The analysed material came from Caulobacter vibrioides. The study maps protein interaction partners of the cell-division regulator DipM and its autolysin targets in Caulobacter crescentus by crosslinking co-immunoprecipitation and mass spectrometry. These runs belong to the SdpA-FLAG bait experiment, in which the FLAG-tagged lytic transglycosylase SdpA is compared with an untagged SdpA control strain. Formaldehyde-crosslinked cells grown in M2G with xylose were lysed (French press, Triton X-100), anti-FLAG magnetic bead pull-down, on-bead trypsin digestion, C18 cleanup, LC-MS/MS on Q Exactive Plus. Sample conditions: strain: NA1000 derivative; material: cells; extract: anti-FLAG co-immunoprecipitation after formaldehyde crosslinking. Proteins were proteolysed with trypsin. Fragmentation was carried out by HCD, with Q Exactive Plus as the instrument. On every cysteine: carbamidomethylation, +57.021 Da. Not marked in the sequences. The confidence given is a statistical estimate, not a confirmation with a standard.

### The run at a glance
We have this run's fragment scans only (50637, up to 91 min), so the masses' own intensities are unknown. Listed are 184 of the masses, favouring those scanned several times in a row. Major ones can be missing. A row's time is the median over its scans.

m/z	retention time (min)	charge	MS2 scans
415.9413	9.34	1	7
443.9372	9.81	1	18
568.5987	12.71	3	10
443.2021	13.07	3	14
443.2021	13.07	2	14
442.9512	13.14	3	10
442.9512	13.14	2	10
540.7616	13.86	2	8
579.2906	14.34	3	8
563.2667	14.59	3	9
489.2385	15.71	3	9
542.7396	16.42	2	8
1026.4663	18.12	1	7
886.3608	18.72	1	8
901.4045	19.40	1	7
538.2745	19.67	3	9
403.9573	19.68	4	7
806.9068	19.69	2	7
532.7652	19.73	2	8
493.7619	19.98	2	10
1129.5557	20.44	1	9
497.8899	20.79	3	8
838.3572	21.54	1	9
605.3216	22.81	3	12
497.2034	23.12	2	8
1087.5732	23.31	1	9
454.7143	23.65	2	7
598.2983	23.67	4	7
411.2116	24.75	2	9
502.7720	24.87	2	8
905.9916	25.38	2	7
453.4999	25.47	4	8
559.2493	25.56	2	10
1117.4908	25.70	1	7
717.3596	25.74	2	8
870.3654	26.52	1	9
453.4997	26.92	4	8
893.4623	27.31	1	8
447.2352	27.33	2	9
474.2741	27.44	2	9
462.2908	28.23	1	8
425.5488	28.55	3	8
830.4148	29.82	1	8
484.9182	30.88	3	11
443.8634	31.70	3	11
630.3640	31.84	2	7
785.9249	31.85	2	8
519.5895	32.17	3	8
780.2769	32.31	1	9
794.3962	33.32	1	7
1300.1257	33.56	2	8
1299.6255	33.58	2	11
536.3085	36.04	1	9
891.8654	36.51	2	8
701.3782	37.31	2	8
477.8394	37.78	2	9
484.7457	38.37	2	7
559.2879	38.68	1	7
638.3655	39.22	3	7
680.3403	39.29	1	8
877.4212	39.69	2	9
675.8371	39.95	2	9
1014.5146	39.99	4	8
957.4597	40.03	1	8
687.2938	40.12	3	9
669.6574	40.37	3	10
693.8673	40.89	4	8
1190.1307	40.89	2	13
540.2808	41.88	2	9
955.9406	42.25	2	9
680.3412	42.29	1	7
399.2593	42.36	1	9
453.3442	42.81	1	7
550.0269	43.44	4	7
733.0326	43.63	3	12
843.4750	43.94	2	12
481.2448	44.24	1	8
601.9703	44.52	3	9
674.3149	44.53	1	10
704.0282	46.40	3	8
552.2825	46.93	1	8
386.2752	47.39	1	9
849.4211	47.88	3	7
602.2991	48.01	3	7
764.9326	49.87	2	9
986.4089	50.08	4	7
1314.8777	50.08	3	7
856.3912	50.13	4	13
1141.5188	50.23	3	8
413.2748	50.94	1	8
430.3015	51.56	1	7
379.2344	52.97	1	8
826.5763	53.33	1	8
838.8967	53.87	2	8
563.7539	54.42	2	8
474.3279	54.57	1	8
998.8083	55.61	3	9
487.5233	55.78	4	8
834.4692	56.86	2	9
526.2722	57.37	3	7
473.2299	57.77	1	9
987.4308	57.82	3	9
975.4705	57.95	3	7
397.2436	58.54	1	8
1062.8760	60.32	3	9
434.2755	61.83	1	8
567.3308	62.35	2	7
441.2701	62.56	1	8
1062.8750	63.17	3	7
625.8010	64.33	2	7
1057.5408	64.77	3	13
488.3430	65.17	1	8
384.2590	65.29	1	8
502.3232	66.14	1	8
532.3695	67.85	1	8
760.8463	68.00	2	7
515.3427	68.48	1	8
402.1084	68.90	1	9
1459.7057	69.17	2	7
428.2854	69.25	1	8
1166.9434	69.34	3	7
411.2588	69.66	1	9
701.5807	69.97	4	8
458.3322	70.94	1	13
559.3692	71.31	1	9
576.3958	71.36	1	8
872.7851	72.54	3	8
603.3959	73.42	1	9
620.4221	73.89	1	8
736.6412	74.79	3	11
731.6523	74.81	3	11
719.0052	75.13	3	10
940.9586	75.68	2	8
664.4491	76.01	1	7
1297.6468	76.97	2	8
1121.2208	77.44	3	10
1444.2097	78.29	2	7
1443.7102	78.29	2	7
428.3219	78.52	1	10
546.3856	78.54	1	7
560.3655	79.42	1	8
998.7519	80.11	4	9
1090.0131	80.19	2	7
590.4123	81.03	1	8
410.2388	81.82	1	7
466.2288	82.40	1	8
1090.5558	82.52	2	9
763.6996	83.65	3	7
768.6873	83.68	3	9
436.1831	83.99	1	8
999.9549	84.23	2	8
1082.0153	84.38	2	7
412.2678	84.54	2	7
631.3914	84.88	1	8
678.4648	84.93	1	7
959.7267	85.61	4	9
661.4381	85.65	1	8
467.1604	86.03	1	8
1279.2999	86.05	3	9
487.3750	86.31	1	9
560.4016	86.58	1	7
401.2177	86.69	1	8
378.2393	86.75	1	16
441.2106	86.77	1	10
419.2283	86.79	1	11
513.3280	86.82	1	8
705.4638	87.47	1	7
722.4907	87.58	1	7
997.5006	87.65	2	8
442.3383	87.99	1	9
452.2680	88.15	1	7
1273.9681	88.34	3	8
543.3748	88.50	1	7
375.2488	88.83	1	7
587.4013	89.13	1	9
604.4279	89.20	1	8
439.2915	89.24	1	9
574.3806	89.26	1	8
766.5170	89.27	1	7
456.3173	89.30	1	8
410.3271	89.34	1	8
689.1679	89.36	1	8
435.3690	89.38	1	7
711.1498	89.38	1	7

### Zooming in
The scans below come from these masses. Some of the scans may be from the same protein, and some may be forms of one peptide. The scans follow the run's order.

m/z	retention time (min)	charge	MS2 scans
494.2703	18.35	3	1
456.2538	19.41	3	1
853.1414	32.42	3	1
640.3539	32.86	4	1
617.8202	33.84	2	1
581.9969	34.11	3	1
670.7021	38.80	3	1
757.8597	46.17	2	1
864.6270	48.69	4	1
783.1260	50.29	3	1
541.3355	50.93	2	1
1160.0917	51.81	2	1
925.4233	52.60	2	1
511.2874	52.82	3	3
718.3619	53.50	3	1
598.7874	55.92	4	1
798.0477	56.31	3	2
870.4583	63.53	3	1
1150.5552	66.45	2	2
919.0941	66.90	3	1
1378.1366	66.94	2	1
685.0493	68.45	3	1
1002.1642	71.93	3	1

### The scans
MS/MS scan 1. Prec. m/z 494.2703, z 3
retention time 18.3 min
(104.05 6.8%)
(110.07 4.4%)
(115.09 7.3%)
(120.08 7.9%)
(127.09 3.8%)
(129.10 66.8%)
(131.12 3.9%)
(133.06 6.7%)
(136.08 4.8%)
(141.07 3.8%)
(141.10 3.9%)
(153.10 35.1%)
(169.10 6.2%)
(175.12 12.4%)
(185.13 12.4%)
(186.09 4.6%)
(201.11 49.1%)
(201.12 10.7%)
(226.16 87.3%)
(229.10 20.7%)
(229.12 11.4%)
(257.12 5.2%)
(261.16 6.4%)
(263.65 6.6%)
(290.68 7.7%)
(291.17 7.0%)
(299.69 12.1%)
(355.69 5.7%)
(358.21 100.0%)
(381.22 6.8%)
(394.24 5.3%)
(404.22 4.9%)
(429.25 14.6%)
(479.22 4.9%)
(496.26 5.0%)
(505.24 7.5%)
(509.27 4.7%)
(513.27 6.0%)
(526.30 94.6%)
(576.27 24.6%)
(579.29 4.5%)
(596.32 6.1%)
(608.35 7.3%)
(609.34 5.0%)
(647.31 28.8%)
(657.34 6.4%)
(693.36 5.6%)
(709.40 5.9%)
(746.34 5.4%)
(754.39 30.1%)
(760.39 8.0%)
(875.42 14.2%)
Annotation: 133.06 y1; 261.16 y2; 358.21 y3; 429.25 y4; 526.30 y5; 263.65 y5^2; 657.34 y6; 754.39 y7; 513.27 b5; 509.27 y5-17; 120.08 b2-18^2; 496.26 b5-17; 608.35 b6-18; 609.34 b6-17; 709.40 b7-18; 355.69 b7-17^2; 404.22 b8-17^2; 257.12 int. ANA; 394.24 int. PAPK; 104.05 imm(M)
Peptide candidates:
- QKANALTPMPAPKN (0.99)
Protein: Phosphate-binding protein (CCNA_01583, A0A0H3C9T4)

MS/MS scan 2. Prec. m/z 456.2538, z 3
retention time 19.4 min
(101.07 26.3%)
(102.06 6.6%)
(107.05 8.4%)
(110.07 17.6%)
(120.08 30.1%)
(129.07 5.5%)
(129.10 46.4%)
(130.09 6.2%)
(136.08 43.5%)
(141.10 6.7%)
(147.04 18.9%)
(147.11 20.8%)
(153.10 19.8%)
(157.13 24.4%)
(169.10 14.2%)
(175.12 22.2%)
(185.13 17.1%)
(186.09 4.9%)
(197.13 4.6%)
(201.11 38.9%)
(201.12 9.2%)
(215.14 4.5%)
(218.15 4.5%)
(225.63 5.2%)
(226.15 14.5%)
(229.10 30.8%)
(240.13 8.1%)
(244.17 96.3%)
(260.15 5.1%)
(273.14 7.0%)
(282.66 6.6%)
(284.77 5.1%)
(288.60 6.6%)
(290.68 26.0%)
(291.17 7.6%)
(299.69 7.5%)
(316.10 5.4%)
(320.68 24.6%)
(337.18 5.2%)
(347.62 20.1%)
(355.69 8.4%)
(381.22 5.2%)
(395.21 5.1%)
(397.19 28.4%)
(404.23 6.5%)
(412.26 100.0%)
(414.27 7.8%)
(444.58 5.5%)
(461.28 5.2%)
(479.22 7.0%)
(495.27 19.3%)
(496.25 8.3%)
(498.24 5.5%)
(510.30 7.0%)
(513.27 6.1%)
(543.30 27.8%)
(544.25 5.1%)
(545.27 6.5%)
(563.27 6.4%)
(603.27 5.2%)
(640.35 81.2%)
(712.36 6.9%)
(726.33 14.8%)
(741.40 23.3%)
Against scan 1, the neutral mass is about 114.05 Da lighter. Recurring here: that scan's b5. Moved by the same mass: scan 1's y3 to 244.17 (y2 here), y5 to 412.26 (y4 here), y6 to 543.30 (y5 here), y7 to 640.35 (y6 here).
Annotation: 147.11 y1; 244.17 y2; 412.26 y4; 543.30 y5; 640.35 y6; 320.68 y6^2; 741.40 y7; 513.27 b5; 129.10 y1-18; 130.09 y1-17; 226.15 y2-18; 240.13 b2-17; 495.27 b5-18; 496.25 b5-17; 355.69 b7-17^2; 404.23 b8-17^2; 101.07 a1; 141.10 int. PA-28; 157.13 int. AL-28; 169.10 int. PA; 185.13 int. AL; 186.09 int. AN; 197.13 int. LT-18; 201.11 int. PM-28; 215.14 int. LT; 229.10 int. PM
Peptide candidates:
- QKANALTPMPAPK (0.99)
Protein: Phosphate-binding protein (CCNA_01583, A0A0H3C9T4)

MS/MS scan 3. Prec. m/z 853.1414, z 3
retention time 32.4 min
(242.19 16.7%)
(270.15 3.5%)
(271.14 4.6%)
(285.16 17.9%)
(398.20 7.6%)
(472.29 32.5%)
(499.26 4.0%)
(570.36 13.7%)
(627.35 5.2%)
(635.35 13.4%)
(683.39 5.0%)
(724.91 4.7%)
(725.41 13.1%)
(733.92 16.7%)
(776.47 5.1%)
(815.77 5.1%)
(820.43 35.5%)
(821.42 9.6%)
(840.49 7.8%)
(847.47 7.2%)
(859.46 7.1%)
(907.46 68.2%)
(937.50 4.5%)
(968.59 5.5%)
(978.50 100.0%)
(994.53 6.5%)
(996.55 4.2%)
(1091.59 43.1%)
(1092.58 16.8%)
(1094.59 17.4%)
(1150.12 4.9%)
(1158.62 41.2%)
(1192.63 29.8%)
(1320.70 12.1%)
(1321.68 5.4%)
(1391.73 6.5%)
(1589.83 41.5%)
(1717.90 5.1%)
Annotation: 472.29 y4; 635.35 y5; 820.43 y7; 907.46 y8; 978.50 y9; 1091.59 y10; 1192.63 y11; 1320.70 y12; 1391.73 y13; 1589.83 y15; 1717.90 y16; 859.46 y16^2; 937.50 y18^2; 994.53 y19^2; 1094.59 y21^2; 1158.62 y23^2; 242.19 b2; 570.36 b6; 840.49 b9; 968.59 b10; 683.39 b14^2; 733.92 b15^2; 1150.12 y23-17^2; 724.91 b15-18^2; 725.41 b15-17^2; 847.47 precursor-17^3; 270.15 int. PTA; 271.14 int. NGV; 285.16 int. ING; 398.20 int. PTAQ
Peptide candidates:
- IKGASINGVKPTAQTIASGQYPLSR (0.99)
Protein: Phosphate-binding protein (CCNA_01583, A0A0H3C9T4)

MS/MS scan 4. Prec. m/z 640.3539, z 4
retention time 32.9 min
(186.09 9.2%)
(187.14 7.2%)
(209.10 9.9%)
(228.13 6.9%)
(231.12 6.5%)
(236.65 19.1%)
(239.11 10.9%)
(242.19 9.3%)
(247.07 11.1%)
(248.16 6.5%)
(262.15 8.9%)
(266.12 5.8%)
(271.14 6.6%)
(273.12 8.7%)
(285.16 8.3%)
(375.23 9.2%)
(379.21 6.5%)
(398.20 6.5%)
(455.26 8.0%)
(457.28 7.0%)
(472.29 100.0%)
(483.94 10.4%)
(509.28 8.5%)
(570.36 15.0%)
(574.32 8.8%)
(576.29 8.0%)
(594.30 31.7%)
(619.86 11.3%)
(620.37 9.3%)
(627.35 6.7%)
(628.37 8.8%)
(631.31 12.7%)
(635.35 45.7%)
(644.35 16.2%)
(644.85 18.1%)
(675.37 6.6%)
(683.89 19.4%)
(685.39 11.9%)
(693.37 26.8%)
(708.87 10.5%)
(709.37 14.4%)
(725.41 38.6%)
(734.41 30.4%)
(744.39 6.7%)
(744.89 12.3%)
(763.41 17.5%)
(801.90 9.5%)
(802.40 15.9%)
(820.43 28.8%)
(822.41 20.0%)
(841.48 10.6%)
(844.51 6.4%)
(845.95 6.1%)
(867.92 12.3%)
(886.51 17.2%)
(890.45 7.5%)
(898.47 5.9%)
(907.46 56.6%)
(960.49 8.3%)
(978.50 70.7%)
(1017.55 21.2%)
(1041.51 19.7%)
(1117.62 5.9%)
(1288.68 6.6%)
Compared with scan 3, this peptide measures about 0.98 Da heavier. Shared peaks include that scan's b2, b6, y4, y5, y7, y8 and y9. Shifted by that mass, divided by the ion's charge: that scan's b9 to 841.48, b14^2 to 683.89, b15^2 to 734.41.
Annotation: 262.15 y2; 375.23 y3; 472.29 y4; 236.65 y4^2; 635.35 y5; 763.41 y6; 820.43 y7; 907.46 y8; 978.50 y9; 242.19 b2; 457.28 b5; 570.36 b6; 685.39 b7; 841.48 b9; 619.86 b13^2; 683.89 b14^2; 734.41 b15^2; 455.26 y4-17; 228.13 y4-17^2; 960.49 y9-18; 675.37 b14-17^2; 725.41 b15-18^2; 186.09 int. GQ; 273.12 int. SGQ; 398.20 int. PTAQ
Peptide candidates:
- IKGASIN[+0.9840]GVKPTAQTIASGQYPLSR (0.98)
Protein: Phosphate-binding protein (CCNA_01583, A0A0H3C9T4)

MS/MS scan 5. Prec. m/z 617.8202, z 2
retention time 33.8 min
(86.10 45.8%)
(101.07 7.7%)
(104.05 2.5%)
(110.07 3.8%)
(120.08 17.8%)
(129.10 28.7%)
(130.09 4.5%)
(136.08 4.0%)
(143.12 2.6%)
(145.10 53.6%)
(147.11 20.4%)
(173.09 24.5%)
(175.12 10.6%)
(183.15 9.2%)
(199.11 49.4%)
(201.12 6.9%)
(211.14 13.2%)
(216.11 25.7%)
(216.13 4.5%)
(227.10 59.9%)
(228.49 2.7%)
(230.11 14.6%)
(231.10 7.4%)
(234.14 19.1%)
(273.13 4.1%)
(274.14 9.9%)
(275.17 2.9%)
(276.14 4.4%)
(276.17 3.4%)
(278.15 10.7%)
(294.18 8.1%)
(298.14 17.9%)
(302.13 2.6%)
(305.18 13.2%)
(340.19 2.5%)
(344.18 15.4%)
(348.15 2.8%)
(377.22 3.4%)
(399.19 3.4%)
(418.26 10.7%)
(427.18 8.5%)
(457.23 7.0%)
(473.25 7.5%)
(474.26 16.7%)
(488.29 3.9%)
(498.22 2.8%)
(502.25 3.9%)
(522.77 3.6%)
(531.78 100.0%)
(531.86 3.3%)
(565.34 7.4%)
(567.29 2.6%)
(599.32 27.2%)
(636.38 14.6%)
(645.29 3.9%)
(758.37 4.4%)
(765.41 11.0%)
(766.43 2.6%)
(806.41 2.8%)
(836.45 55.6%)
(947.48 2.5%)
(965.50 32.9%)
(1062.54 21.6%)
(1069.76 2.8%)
Annotation: 147.11 y1; 234.14 y2; 305.18 y3; 418.26 y4; 565.34 y5; 636.38 y6; 765.41 y7; 836.45 y8; 965.50 y9; 1062.54 y10; 531.78 y10^2; 567.29 y11^2; 173.09 b2; 399.19 b4; 129.10 y1-18; 130.09 y1-17; 216.13 y2-18; 947.48 y9-18; 522.77 y10-18^2; 145.10 a2; 199.11 int. PE-28; 227.10 int. PE; 298.14 int. APE; 348.15 int. EAF; 427.18 int. PEAE; 645.29 int. PEAEAF; 86.10 imm(L/I); 120.08 imm(F)
Peptide candidates:
- TAPEAEAFLASK (0.99)
Protein: Histidinol-phosphate aminotransferase 1 (hisC1, Q9A671)

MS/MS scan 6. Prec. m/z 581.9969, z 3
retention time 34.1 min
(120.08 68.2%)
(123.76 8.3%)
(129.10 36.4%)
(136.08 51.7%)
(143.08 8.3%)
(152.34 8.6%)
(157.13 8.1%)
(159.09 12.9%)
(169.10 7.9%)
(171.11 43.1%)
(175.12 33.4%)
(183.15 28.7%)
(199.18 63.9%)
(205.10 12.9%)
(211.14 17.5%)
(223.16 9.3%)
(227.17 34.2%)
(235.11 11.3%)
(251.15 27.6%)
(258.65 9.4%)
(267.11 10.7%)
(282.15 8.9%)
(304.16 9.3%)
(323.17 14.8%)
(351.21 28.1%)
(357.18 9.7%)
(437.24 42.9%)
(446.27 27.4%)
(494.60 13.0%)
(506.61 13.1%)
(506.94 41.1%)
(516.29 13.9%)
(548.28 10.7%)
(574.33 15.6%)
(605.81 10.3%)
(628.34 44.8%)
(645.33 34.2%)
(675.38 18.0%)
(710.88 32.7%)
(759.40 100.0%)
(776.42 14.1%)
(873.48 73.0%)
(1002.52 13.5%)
Annotation: 175.12 y1; 446.27 y4; 574.33 y5; 675.38 y6; 776.42 y7; 873.48 y8; 437.24 y8^2; 1002.52 y9; 605.81 y11^2; 710.88 y13^2; 759.40 y14^2; 506.61 y14^3; 227.17 b2; 199.18 a2; 171.11 int. GL; 183.15 int. LP-28; 211.14 int. LP; 267.11 int. HE; 516.29 int. PPIAH; 548.28 int. PIAHE; 645.33 int. PPIAHE
Peptide candidates:
- LLPPIAHEPTTQTGLR (0.99)
Protein: Peptidyl-prolyl cis-trans isomerase (CCNA_01398, A0A0H3C6F6)

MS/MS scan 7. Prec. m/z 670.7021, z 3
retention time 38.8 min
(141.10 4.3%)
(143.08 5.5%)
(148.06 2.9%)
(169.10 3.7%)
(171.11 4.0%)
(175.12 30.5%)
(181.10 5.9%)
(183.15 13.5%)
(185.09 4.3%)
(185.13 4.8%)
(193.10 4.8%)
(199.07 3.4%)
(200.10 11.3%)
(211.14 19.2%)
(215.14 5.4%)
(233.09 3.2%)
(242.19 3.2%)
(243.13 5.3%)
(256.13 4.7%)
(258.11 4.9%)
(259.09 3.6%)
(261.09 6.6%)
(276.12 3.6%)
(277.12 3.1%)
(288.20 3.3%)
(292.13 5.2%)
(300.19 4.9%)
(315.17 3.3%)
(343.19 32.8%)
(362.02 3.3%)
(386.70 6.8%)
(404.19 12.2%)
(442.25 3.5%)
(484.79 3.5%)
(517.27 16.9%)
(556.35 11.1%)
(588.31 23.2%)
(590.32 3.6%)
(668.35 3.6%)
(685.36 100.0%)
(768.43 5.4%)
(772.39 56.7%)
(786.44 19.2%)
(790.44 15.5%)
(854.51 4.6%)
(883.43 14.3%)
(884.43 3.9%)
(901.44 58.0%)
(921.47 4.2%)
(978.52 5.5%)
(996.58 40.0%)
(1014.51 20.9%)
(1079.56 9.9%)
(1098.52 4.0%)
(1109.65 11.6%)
Annotation: 175.12 y1; 404.19 y3; 517.27 y4; 588.31 y5; 685.36 y6; 343.19 y6^2; 772.39 y7; 386.70 y7^2; 901.44 y8; 1014.51 y9; 242.19 b2; 556.35 b6; 786.44 b8; 442.25 b9^2; 996.58 b10; 1109.65 b11; 883.43 y8-18; 141.10 b3-18^2; 768.43 b8-18; 169.10 int. PA; 171.11 int. AV; 183.15 int. PL-28; 185.09 int. SP; 185.13 int. AL; 211.14 int. PL; 215.14 int. IE-28; 243.13 int. IE; 256.13 int. SPA; 315.17 int. GSAV
Peptide candidates:
- LKGSAVETPLIESPALNDR (0.99)
Protein: Threo-3-hydroxyaspartate ammonia-lyase (CCNA_03203, A0A0H3CCI7)

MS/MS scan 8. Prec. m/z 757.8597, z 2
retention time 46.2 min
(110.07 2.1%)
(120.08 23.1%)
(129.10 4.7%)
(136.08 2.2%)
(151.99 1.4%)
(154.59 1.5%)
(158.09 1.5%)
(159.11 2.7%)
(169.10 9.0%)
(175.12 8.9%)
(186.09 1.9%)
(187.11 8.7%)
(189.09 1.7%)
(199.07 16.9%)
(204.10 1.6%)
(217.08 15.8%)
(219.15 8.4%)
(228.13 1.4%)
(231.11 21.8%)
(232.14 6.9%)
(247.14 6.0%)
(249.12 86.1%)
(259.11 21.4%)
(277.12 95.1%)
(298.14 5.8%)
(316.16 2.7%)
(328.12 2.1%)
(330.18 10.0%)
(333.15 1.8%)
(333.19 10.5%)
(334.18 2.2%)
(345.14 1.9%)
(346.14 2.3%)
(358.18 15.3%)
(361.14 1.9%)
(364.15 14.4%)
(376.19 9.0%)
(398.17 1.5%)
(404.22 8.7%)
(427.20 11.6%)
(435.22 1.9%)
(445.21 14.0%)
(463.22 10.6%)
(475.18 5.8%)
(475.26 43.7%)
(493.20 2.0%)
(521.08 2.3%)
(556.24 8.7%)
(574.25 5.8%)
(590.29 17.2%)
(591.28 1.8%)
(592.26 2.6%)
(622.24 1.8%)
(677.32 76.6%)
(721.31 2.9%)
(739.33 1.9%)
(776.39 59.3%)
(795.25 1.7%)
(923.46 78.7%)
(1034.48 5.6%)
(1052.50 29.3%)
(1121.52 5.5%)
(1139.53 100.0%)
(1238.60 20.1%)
Annotation: 175.12 y1; 232.14 y2; 333.19 y3; 404.22 y4; 475.26 y5; 590.29 y6; 677.32 y7; 776.39 y8; 923.46 y9; 1052.50 y10; 1139.53 y11; 1238.60 y12; 277.12 b2; 376.19 b3; 463.22 b4; 592.26 b5; 739.33 b6; 158.09 y1-17; 316.16 y3-17; 1034.48 y10-18; 1121.52 y11-18; 259.11 b2-18; 358.18 b3-18; 445.21 b4-18; 574.25 b5-18; 721.31 b6-18; 249.12 a2; 435.22 a4; 159.11 int. VS-28; 169.10 int. VS-18; 187.11 int. VS; 189.09 int. SE-28; 199.07 int. SE-18; 217.08 int. SE; 219.15 int. FV-28; 247.14 int. FV; 334.18 int. FVS; 345.14 int. SDAA; 346.14 int. SEF-18; 364.15 int. SEF; 120.08 imm(F)
Peptide candidates:
- EFVSEFVSDAATGR (0.99)
Protein: Phosphate-binding protein (CCNA_01583, A0A0H3C9T4)

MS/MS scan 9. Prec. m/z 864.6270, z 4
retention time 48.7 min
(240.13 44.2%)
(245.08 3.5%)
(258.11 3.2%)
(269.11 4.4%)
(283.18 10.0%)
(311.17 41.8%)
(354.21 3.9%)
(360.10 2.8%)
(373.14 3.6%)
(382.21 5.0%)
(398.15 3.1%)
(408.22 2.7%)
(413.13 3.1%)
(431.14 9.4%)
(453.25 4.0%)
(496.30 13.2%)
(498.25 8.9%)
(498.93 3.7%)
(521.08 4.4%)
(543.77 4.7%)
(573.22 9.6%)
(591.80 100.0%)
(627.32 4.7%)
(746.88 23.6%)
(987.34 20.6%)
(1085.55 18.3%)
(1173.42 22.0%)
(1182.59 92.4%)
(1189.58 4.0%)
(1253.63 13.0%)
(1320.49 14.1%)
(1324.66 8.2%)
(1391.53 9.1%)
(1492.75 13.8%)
Annotation: 496.30 y4; 1085.55 y9; 1182.59 y10; 591.80 y10^2; 1253.63 y11; 627.32 y11^2; 1324.66 y12; 1492.75 y14; 746.88 y14^2; 498.25 y14^3; 269.11 b2; 398.15 b3; 987.34 b8; 1173.42 b9; 1320.49 b10; 1391.53 b11; 240.13 int. AAP; 245.08 int. DE; 258.11 int. DAA; 311.17 int. AAAP; 360.10 int. EDD; 373.14 int. DDAA; 408.22 int. PAAAP; 431.14 int. AEDD
Peptide candidates:
- MHETDEEDWFAEDDAAAPAAAPPTEFDHIAR (0.90)
Protein: Thiamine-monophosphate kinase (thiL, Q9A8J2)

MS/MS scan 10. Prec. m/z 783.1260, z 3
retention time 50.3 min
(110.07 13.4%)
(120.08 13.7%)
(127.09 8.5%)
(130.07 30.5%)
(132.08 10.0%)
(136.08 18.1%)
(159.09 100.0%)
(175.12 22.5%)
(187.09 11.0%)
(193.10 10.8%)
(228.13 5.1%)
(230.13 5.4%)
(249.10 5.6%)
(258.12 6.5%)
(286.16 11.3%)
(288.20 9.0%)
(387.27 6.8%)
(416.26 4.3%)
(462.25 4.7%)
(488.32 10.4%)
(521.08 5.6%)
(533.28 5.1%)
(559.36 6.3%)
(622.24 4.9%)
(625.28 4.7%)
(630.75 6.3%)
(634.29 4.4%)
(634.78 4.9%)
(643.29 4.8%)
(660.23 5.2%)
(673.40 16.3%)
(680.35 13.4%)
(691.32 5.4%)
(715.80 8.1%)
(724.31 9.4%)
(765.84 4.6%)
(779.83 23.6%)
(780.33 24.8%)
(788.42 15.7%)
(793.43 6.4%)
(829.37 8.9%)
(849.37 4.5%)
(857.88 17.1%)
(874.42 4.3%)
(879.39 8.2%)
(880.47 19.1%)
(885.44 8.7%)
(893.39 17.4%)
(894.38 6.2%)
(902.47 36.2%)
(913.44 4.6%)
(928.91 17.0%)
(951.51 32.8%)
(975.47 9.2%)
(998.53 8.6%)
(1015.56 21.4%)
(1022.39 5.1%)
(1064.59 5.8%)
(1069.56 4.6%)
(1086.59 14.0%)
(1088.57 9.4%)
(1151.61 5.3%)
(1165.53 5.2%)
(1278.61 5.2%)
Annotation: nothing assigned
Peptide candidates: no confident match
A peptide near this m/z would explain some peaks: QHQKGESTSTNSIASIFAWTR/3 at m/z 783.72, with 175.12 y1; 533.28 y4; 680.35 y5; 793.43 y6; 880.47 y7; 951.51 y8; 1064.59 y9

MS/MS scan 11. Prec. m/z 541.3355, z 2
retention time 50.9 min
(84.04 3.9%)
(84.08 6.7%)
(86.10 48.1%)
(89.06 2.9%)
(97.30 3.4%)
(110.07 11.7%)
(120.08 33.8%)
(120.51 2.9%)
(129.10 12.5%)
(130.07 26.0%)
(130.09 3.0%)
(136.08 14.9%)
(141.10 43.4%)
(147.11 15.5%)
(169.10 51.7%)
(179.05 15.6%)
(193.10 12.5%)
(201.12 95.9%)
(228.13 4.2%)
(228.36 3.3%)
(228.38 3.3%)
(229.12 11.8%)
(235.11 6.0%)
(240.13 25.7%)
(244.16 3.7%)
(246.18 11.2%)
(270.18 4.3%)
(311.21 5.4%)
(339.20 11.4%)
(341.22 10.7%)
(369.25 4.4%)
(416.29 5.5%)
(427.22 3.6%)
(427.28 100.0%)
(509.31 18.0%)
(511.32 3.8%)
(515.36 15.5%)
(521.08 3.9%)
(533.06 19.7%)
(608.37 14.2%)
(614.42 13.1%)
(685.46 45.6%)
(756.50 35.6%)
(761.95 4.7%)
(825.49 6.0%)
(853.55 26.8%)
Annotation: 147.11 y1; 246.18 y2; 416.29 y4; 515.36 y5; 614.42 y6; 685.46 y7; 756.50 y8; 853.55 y9; 427.28 y9^2; 229.12 b2; 129.10 y1-18; 130.09 y1-17; 201.12 a2; 141.10 int. PA-28; 169.10 int. PA; 240.13 int. PAA; 270.18 int. AVV; 339.20 int. PAAV; 341.22 int. AAVV; 369.25 int. VVAV; 509.31 int. PAAVVA; 84.08 imm(K-17); 86.10 imm(L/I)
Peptide candidates:
- DLPAAVVAVVK (0.99)
Protein: Uncharacterized protein (CCNA_02100, A0A0H3CB36)

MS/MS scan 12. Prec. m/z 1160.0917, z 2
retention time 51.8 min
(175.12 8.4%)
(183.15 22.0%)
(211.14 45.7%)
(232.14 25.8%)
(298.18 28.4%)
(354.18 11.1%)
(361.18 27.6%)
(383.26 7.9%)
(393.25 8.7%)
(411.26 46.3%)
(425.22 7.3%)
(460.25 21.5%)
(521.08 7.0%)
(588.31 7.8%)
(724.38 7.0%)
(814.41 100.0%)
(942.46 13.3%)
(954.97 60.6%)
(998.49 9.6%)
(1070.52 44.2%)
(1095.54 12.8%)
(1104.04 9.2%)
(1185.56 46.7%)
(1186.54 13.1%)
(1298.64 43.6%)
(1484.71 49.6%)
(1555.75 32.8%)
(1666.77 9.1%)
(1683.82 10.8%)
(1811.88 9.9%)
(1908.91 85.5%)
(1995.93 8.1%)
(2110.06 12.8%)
Annotation: 175.12 y1; 232.14 y2; 361.18 y3; 460.25 y4; 588.31 y5; 814.41 y7; 942.46 y8; 1070.52 y9; 1185.56 y10; 1298.64 y11; 1484.71 y12; 1555.75 y13; 1683.82 y14; 1811.88 y16; 1908.91 y17; 954.97 y17^2; 1995.93 y18; 998.49 y18^2; 211.14 b2; 411.26 b4; 1666.77 y14-17; 393.25 b4-18; 183.15 a2; 383.26 a4; 298.18 int. PLS; 354.18 int. QQP; 425.22 int. PGAQA
Peptide candidates:
- LPLSPGAQAWLDQQPEQVEGR (0.99)
Protein: Thiamine-monophosphate kinase (thiL, Q9A8J2)

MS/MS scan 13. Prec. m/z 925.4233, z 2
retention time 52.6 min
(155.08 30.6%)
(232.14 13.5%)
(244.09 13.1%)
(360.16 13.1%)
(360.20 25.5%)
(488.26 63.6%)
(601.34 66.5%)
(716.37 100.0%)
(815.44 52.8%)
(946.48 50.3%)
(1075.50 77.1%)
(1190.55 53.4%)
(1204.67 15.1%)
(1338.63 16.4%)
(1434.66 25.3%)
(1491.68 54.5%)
Annotation: 232.14 y2; 360.20 y4; 488.26 y6; 601.34 y7; 716.37 y8; 815.44 y9; 946.48 y10; 1075.50 y11; 1190.55 y12; 1434.66 y14; 1491.68 y15; 155.08 b2-18; 244.09 int. GEG; 360.16 int. PFD
Peptide candidates:
- ATGEGPFDEMVDLGAGAGR (0.99)
Protein: ArsR family/SAM-dependent transcriptional regulator (CCNA_02225, A0A0H3C9V6)

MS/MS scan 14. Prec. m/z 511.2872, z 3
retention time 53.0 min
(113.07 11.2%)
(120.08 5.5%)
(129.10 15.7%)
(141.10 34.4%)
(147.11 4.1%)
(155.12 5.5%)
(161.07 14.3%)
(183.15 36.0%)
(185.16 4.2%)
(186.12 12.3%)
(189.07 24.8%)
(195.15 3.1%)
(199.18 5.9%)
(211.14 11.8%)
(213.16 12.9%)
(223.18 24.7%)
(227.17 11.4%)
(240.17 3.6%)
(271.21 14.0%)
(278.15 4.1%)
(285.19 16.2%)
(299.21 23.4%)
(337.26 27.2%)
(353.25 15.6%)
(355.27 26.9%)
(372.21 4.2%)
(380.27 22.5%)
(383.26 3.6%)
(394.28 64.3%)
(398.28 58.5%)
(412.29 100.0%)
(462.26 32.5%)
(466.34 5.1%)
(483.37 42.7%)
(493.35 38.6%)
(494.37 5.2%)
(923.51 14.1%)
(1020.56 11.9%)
Annotation: 147.11 y1; 278.15 y2; 923.51 y8; 462.26 y8^2; 1020.56 y9; 189.07 b2; 129.10 y1-18; 161.07 a2
Peptide candidates:
- GMIPLPPAVHIQMK (0.90)
Protein: Phosphate-binding protein (CCNA_01583, A0A0H3C9T4)

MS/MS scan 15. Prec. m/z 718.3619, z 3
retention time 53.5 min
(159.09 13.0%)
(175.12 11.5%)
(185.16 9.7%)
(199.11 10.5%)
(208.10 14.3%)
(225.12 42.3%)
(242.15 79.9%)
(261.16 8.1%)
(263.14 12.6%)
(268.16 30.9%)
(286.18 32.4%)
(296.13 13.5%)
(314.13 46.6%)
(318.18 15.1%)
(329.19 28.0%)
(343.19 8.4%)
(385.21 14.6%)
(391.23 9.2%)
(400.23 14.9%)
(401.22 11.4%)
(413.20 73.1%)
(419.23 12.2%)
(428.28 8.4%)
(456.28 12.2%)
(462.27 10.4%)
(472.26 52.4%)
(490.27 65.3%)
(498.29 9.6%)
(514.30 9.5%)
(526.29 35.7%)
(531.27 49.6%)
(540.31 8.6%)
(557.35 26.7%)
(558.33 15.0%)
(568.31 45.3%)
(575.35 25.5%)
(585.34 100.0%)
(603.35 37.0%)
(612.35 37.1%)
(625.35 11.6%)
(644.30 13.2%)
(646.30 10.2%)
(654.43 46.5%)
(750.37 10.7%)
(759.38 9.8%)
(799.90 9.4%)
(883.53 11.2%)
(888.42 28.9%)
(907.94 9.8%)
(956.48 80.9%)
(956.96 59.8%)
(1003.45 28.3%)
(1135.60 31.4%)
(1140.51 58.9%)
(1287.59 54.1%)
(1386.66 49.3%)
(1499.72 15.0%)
Annotation: 175.12 y1; 329.19 y3; 400.23 y4; 531.27 y5; 646.30 y6; 759.38 y7; 888.42 y8; 1003.45 y9; 1140.51 y10; 1287.59 y11; 644.30 y11^2; 1386.66 y12; 1499.72 y13; 750.37 y13^2; 799.90 y14^2; 907.94 y16^2; 956.48 y17^2; 242.15 b2; 225.12 b2-17; 296.13 int. PTD-18; 314.13 int. PTD; 413.20 int. PTDV; 526.29 int. PTDVI; 625.35 int. PTDVIV
Peptide candidates:
- LQPTDVIVFHDEIDMAPGR (0.99)
Protein: Peptidyl-tRNA hydrolase (pth, B8GZU8)

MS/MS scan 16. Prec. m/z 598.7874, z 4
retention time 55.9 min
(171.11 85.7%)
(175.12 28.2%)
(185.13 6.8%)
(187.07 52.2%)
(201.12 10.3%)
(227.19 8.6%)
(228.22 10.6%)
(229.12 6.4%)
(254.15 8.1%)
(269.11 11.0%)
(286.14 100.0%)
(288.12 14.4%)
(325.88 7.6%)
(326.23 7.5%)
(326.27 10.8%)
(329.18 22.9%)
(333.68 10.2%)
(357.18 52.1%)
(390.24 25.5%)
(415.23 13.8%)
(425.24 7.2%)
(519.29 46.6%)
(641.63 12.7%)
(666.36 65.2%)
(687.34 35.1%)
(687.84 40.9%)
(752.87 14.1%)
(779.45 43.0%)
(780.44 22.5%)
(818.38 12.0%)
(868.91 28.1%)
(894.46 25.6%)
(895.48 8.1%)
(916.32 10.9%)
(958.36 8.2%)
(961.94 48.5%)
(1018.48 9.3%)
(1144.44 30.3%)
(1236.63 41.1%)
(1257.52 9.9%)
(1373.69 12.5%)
Annotation: 175.12 y1; 390.24 y3; 519.29 y4; 666.36 y5; 333.68 y5^2; 779.45 y6; 894.46 y7; 1236.63 y11; 1373.69 y12; 687.34 y12^2; 752.87 y13^2; 818.38 y14^2; 868.91 y15^2; 961.94 y17^2; 641.63 y17^3; 1018.48 y18^2; 171.11 b2; 286.14 b3; 357.18 b4; 329.18 a4; 185.13 int. AI; 187.07 int. DA; 201.12 int. LD-28; 229.12 int. LD; 269.11 int. MH; 288.12 int. GET; 687.84 y12^2+i
Peptide candidates:
- GLDAIGETMMHGGDIDLFESKR (0.99)
Protein: 3-isopropylmalate dehydratase small subunit (leuD, B8GY65)

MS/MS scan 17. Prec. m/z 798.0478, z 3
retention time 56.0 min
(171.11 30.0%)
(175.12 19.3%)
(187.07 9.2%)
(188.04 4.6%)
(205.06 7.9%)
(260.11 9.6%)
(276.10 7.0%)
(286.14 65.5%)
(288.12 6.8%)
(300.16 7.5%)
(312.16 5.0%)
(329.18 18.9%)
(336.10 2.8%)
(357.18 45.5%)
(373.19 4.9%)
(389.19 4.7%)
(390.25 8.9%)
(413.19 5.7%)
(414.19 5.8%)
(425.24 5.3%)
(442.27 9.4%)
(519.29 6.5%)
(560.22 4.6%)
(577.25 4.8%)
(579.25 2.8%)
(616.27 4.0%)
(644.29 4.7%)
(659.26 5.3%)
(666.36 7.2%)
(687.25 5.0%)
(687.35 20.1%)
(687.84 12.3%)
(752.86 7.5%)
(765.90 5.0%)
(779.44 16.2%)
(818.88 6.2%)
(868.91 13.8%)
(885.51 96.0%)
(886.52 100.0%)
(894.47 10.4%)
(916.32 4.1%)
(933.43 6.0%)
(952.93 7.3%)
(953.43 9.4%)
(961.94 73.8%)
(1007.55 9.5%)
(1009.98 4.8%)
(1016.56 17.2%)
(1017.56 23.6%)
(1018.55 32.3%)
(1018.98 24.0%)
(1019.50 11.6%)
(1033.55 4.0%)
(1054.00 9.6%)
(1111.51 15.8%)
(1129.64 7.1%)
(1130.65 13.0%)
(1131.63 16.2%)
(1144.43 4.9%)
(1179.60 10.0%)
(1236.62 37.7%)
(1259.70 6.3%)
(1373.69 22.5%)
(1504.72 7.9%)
The same neutral mass as scan 16, in a different charge state and at about the same time. Shared peaks include scan 16's y5, y6, y7, y11, y12, y13^2, y15^2 and y17^2.
Annotation: 175.12 y1; 390.25 y3; 519.29 y4; 666.36 y5; 779.44 y6; 894.47 y7; 1007.55 y8; 1179.60 y10; 1236.62 y11; 1373.69 y12; 1504.72 y13; 752.86 y13^2; 868.91 y15^2; 933.43 y16^2; 961.94 y17^2; 1054.00 y19^2; 1111.51 y20^2; 171.11 b2; 286.14 b3; 357.18 b4; 952.93 y17-18^2; 953.43 y17-17^2; 1009.98 y18-17^2; 329.18 a4; 187.07 int. DA; 288.12 int. GET; 300.16 int. LDA
Peptide candidates:
- GLDAIGETMMHGGDIDLFESKR (0.99)
Protein: 3-isopropylmalate dehydratase small subunit (leuD, B8GY65)
Probably co-isolated: GM[+15.9949]MQLMPATASLVAR/2 at m/z 796.90, with 205.06 b2; 336.10 b3; 577.25 b5; 885.51 y9; 1016.56 y10; 1129.64 y11

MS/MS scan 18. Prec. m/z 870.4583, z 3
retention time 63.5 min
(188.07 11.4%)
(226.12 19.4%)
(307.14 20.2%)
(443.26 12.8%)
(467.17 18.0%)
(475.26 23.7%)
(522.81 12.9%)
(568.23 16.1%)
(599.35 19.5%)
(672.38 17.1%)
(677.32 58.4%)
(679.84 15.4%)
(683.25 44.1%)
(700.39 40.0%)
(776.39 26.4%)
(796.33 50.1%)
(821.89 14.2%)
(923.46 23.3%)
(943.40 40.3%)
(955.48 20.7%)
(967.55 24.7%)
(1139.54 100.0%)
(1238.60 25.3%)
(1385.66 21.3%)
Against scan 8, this peptide measures about 1094.65 Da heavier. The peaks in common include scan 8's y5, y7, y8, y9, y11 and y12.
Annotation: 475.26 y5; 677.32 y7; 776.39 y8; 923.46 y9; 1139.54 y11; 1238.60 y12; 1385.66 y13; 821.89 y15^2; 955.48 y18^2; 443.26 b4; 599.35 b6; 700.39 b7; 967.55 b10
Peptide candidates:
- KSQVGVTPGLKEFVSEFVSDAATGR (0.90)
Protein: Phosphate-binding protein (CCNA_01583, A0A0H3C9T4)

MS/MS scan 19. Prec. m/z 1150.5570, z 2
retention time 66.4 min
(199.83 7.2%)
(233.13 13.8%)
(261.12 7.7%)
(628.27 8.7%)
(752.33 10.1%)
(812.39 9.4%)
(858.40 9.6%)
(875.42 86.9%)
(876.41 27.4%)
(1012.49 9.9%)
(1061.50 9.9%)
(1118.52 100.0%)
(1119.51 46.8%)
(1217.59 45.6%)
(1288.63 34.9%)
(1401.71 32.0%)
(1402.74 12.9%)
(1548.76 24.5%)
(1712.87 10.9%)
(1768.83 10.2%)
Annotation: 875.42 y9; 1061.50 y10; 1118.52 y11; 1217.59 y12; 1288.63 y13; 1401.71 y14; 752.33 b7; 1012.49 b9; 858.40 y9-17; 233.13 int. PY-28; 261.12 int. PY
Peptide candidates:
- AAEPYGYFLAVGWPSGSDVASR (0.90)
Protein: Thiamine-monophosphate kinase (thiL, Q9A8J2)

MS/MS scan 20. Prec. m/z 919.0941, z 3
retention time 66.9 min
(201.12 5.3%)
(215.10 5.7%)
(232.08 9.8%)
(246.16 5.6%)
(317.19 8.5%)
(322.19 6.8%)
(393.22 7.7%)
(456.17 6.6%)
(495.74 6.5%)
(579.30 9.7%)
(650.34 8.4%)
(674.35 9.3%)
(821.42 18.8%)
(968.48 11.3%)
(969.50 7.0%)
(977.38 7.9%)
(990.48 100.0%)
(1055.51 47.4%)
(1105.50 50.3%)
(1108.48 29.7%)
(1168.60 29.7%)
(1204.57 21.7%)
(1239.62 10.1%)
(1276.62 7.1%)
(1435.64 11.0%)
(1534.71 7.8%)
Annotation: 322.19 y2; 393.22 y3; 579.30 y4; 650.34 y5; 990.48 y8; 495.74 y8^2; 1105.50 y9; 1204.57 y10; 1435.64 y12; 1534.71 y13; 201.12 b2; 1108.48 b11; 215.10 int. VD; 232.08 int. CA; 456.17 int. DPNE
Peptide candidates:
- ISLASGGDDYEIVCAVDPNEAWAFR (0.90)
Protein: Thiamine-monophosphate kinase (thiL, Q9A8J2)

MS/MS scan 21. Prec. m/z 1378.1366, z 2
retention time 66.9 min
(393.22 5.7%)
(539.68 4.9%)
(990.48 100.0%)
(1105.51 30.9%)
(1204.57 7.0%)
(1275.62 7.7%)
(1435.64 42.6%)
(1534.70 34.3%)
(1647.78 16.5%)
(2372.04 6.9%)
Same neutral mass as scan 20, in a different charge state and at about the same time. The peaks in common include scan 20's y3, y8, y9, y10, y12 and y13.
Annotation: 393.22 y3; 990.48 y8; 1105.51 y9; 1204.57 y10; 1275.62 y11; 1435.64 y12; 1534.70 y13; 1647.78 y14
Peptide candidates:
- ISLASGGDDYEIVCAVDPNEAWAFR (0.90)
Protein: Thiamine-monophosphate kinase (thiL, Q9A8J2)

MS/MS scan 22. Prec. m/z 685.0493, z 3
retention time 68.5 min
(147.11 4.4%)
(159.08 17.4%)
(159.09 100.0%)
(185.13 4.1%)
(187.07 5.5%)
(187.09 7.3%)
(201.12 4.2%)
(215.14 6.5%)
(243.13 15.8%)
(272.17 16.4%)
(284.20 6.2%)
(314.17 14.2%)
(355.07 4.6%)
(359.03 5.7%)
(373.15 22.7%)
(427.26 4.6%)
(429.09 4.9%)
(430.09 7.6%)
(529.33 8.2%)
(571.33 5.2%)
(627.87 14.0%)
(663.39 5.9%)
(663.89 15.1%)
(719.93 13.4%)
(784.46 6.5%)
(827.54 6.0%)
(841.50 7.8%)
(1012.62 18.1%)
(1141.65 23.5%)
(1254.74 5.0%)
Annotation: 147.11 y1; 529.33 y5; 827.54 y8; 1012.62 y11; 1141.65 y12; 571.33 y12^2; 1254.74 y13; 627.87 y13^2; 663.39 y14^2; 719.93 y15^2; 784.46 y16^2; 187.07 b2; 373.15 b3; 201.12 y2-17; 159.08 a2; 185.13 int. LA; 215.14 int. TL; 243.13 int. IE; 314.17 int. ELA; 427.26 int. IELA; 159.09 imm(W)
Peptide candidates:
- DAWIELAIEGGAGKLPTLAK (0.99)
Protein: Phosphate-binding protein (CCNA_01583, A0A0H3C9T4)

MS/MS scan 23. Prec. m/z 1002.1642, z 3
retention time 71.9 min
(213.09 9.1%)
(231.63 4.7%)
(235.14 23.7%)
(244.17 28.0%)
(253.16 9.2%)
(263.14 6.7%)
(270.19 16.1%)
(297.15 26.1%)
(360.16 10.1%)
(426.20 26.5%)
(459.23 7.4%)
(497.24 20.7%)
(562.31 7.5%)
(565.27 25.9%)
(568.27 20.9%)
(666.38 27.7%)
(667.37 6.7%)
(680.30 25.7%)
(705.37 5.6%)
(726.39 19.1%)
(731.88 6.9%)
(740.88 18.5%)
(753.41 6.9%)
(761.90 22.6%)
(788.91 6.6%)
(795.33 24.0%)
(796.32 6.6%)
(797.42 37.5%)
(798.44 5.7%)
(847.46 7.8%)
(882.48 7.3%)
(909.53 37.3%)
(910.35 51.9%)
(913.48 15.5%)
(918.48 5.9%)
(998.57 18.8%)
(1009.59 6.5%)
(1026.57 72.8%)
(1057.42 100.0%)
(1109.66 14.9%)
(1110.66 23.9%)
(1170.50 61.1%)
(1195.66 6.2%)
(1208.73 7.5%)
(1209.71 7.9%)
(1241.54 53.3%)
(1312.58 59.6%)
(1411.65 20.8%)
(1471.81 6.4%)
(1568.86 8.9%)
Annotation: 565.27 y4; 680.30 y5; 795.33 y6; 910.35 y7; 1057.42 y8; 1170.50 y9; 1241.54 y10; 1312.58 y11; 1411.65 y12; 270.19 b2; 913.48 b8; 1026.57 b9; 562.31 b10^2; 726.39 b13^2; 761.90 b14^2; 797.42 b15^2; 882.48 b17^2; 253.16 b2-17; 788.91 b15-17^2; 998.57 a9; 297.15 int. PAQ; 426.20 int. PAQE; 497.24 int. PAQEA; 568.27 int. PAQEAA
Peptide candidates:
- IRPPFNTSIPAQEAAVAALFDDDFQDR (0.99)
Protein: Histidinol-phosphate aminotransferase 1 (hisC1, Q9A671)

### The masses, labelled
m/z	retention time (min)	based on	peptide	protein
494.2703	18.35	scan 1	QKANALTPMPAPKN	Phosphate-binding protein (A0A0H3C9T4)
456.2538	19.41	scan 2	QKANALTPMPAPK	Phosphate-binding protein (A0A0H3C9T4)
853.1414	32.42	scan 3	IKGASINGVKPTAQTIASGQYPLSR	Phosphate-binding protein (A0A0H3C9T4)
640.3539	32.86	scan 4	IKGASIN[+0.9840]GVKPTAQTIASGQYPLSR	Phosphate-binding protein (A0A0H3C9T4)
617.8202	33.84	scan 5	TAPEAEAFLASK	hisC1
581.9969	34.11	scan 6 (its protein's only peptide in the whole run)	LLPPIAHEPTTQTGLR	Peptidyl-prolyl cis-trans isomerase (A0A0H3C6F6) (rests on one peptide)
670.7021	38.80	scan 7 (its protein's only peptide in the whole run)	LKGSAVETPLIESPALNDR	Threo-3-hydroxyaspartate ammonia-lyase (A0A0H3CCI7) (rests on one peptide)
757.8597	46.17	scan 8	EFVSEFVSDAATGR	Phosphate-binding protein (A0A0H3C9T4)
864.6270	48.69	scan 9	MHETDEEDWFAEDDAAAPAAAPPTEFDHIAR	thiL
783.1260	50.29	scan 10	unlabelled	-
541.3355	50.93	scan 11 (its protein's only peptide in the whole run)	DLPAAVVAVVK	Uncharacterized protein (A0A0H3CB36) (rests on one peptide)
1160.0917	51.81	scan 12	LPLSPGAQAWLDQQPEQVEGR	thiL
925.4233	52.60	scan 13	ATGEGPFDEMVDLGAGAGR	ArsR family/SAM-dependent transcriptional regulator (A0A0H3C9V6)
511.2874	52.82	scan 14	GMIPLPPAVHIQMK	Phosphate-binding protein (A0A0H3C9T4)
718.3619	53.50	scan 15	LQPTDVIVFHDEIDMAPGR	pth
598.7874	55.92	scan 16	GLDAIGETMMHGGDIDLFESKR	leuD
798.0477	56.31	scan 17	GLDAIGETMMHGGDIDLFESKR	leuD
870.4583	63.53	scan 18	KSQVGVTPGLKEFVSEFVSDAATGR	Phosphate-binding protein (A0A0H3C9T4)
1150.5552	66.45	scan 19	AAEPYGYFLAVGWPSGSDVASR	thiL
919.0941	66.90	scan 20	ISLASGGDDYEIVCAVDPNEAWAFR	thiL
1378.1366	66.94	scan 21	ISLASGGDDYEIVCAVDPNEAWAFR	thiL
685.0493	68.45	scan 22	DAWIELAIEGGAGKLPTLAK	Phosphate-binding protein (A0A0H3C9T4)
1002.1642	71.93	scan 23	IRPPFNTSIPAQEAAVAALFDDDFQDR	hisC1

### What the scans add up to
- Scans 1, 2, 3, 4, 8, 14, 18 and 22: 7 peptides of Phosphate-binding protein (CCNA_01583, A0A0H3C9T4). These scans cover residues 178-197, 255-279, 287-311 and 319-346 of its 346 residues.
- Scans 5 and 23: 2 peptides of Histidinol-phosphate aminotransferase 1 (hisC1, Q9A671). These scans cover residues 241-267 and 309-320 of its 359 residues.
- Scans 9, 12, 19, 20 and 21: 4 peptides of Thiamine-monophosphate kinase (thiL, Q9A8J2). These scans cover residues 10-40, 108-129 and 266-311 of its 352 residues.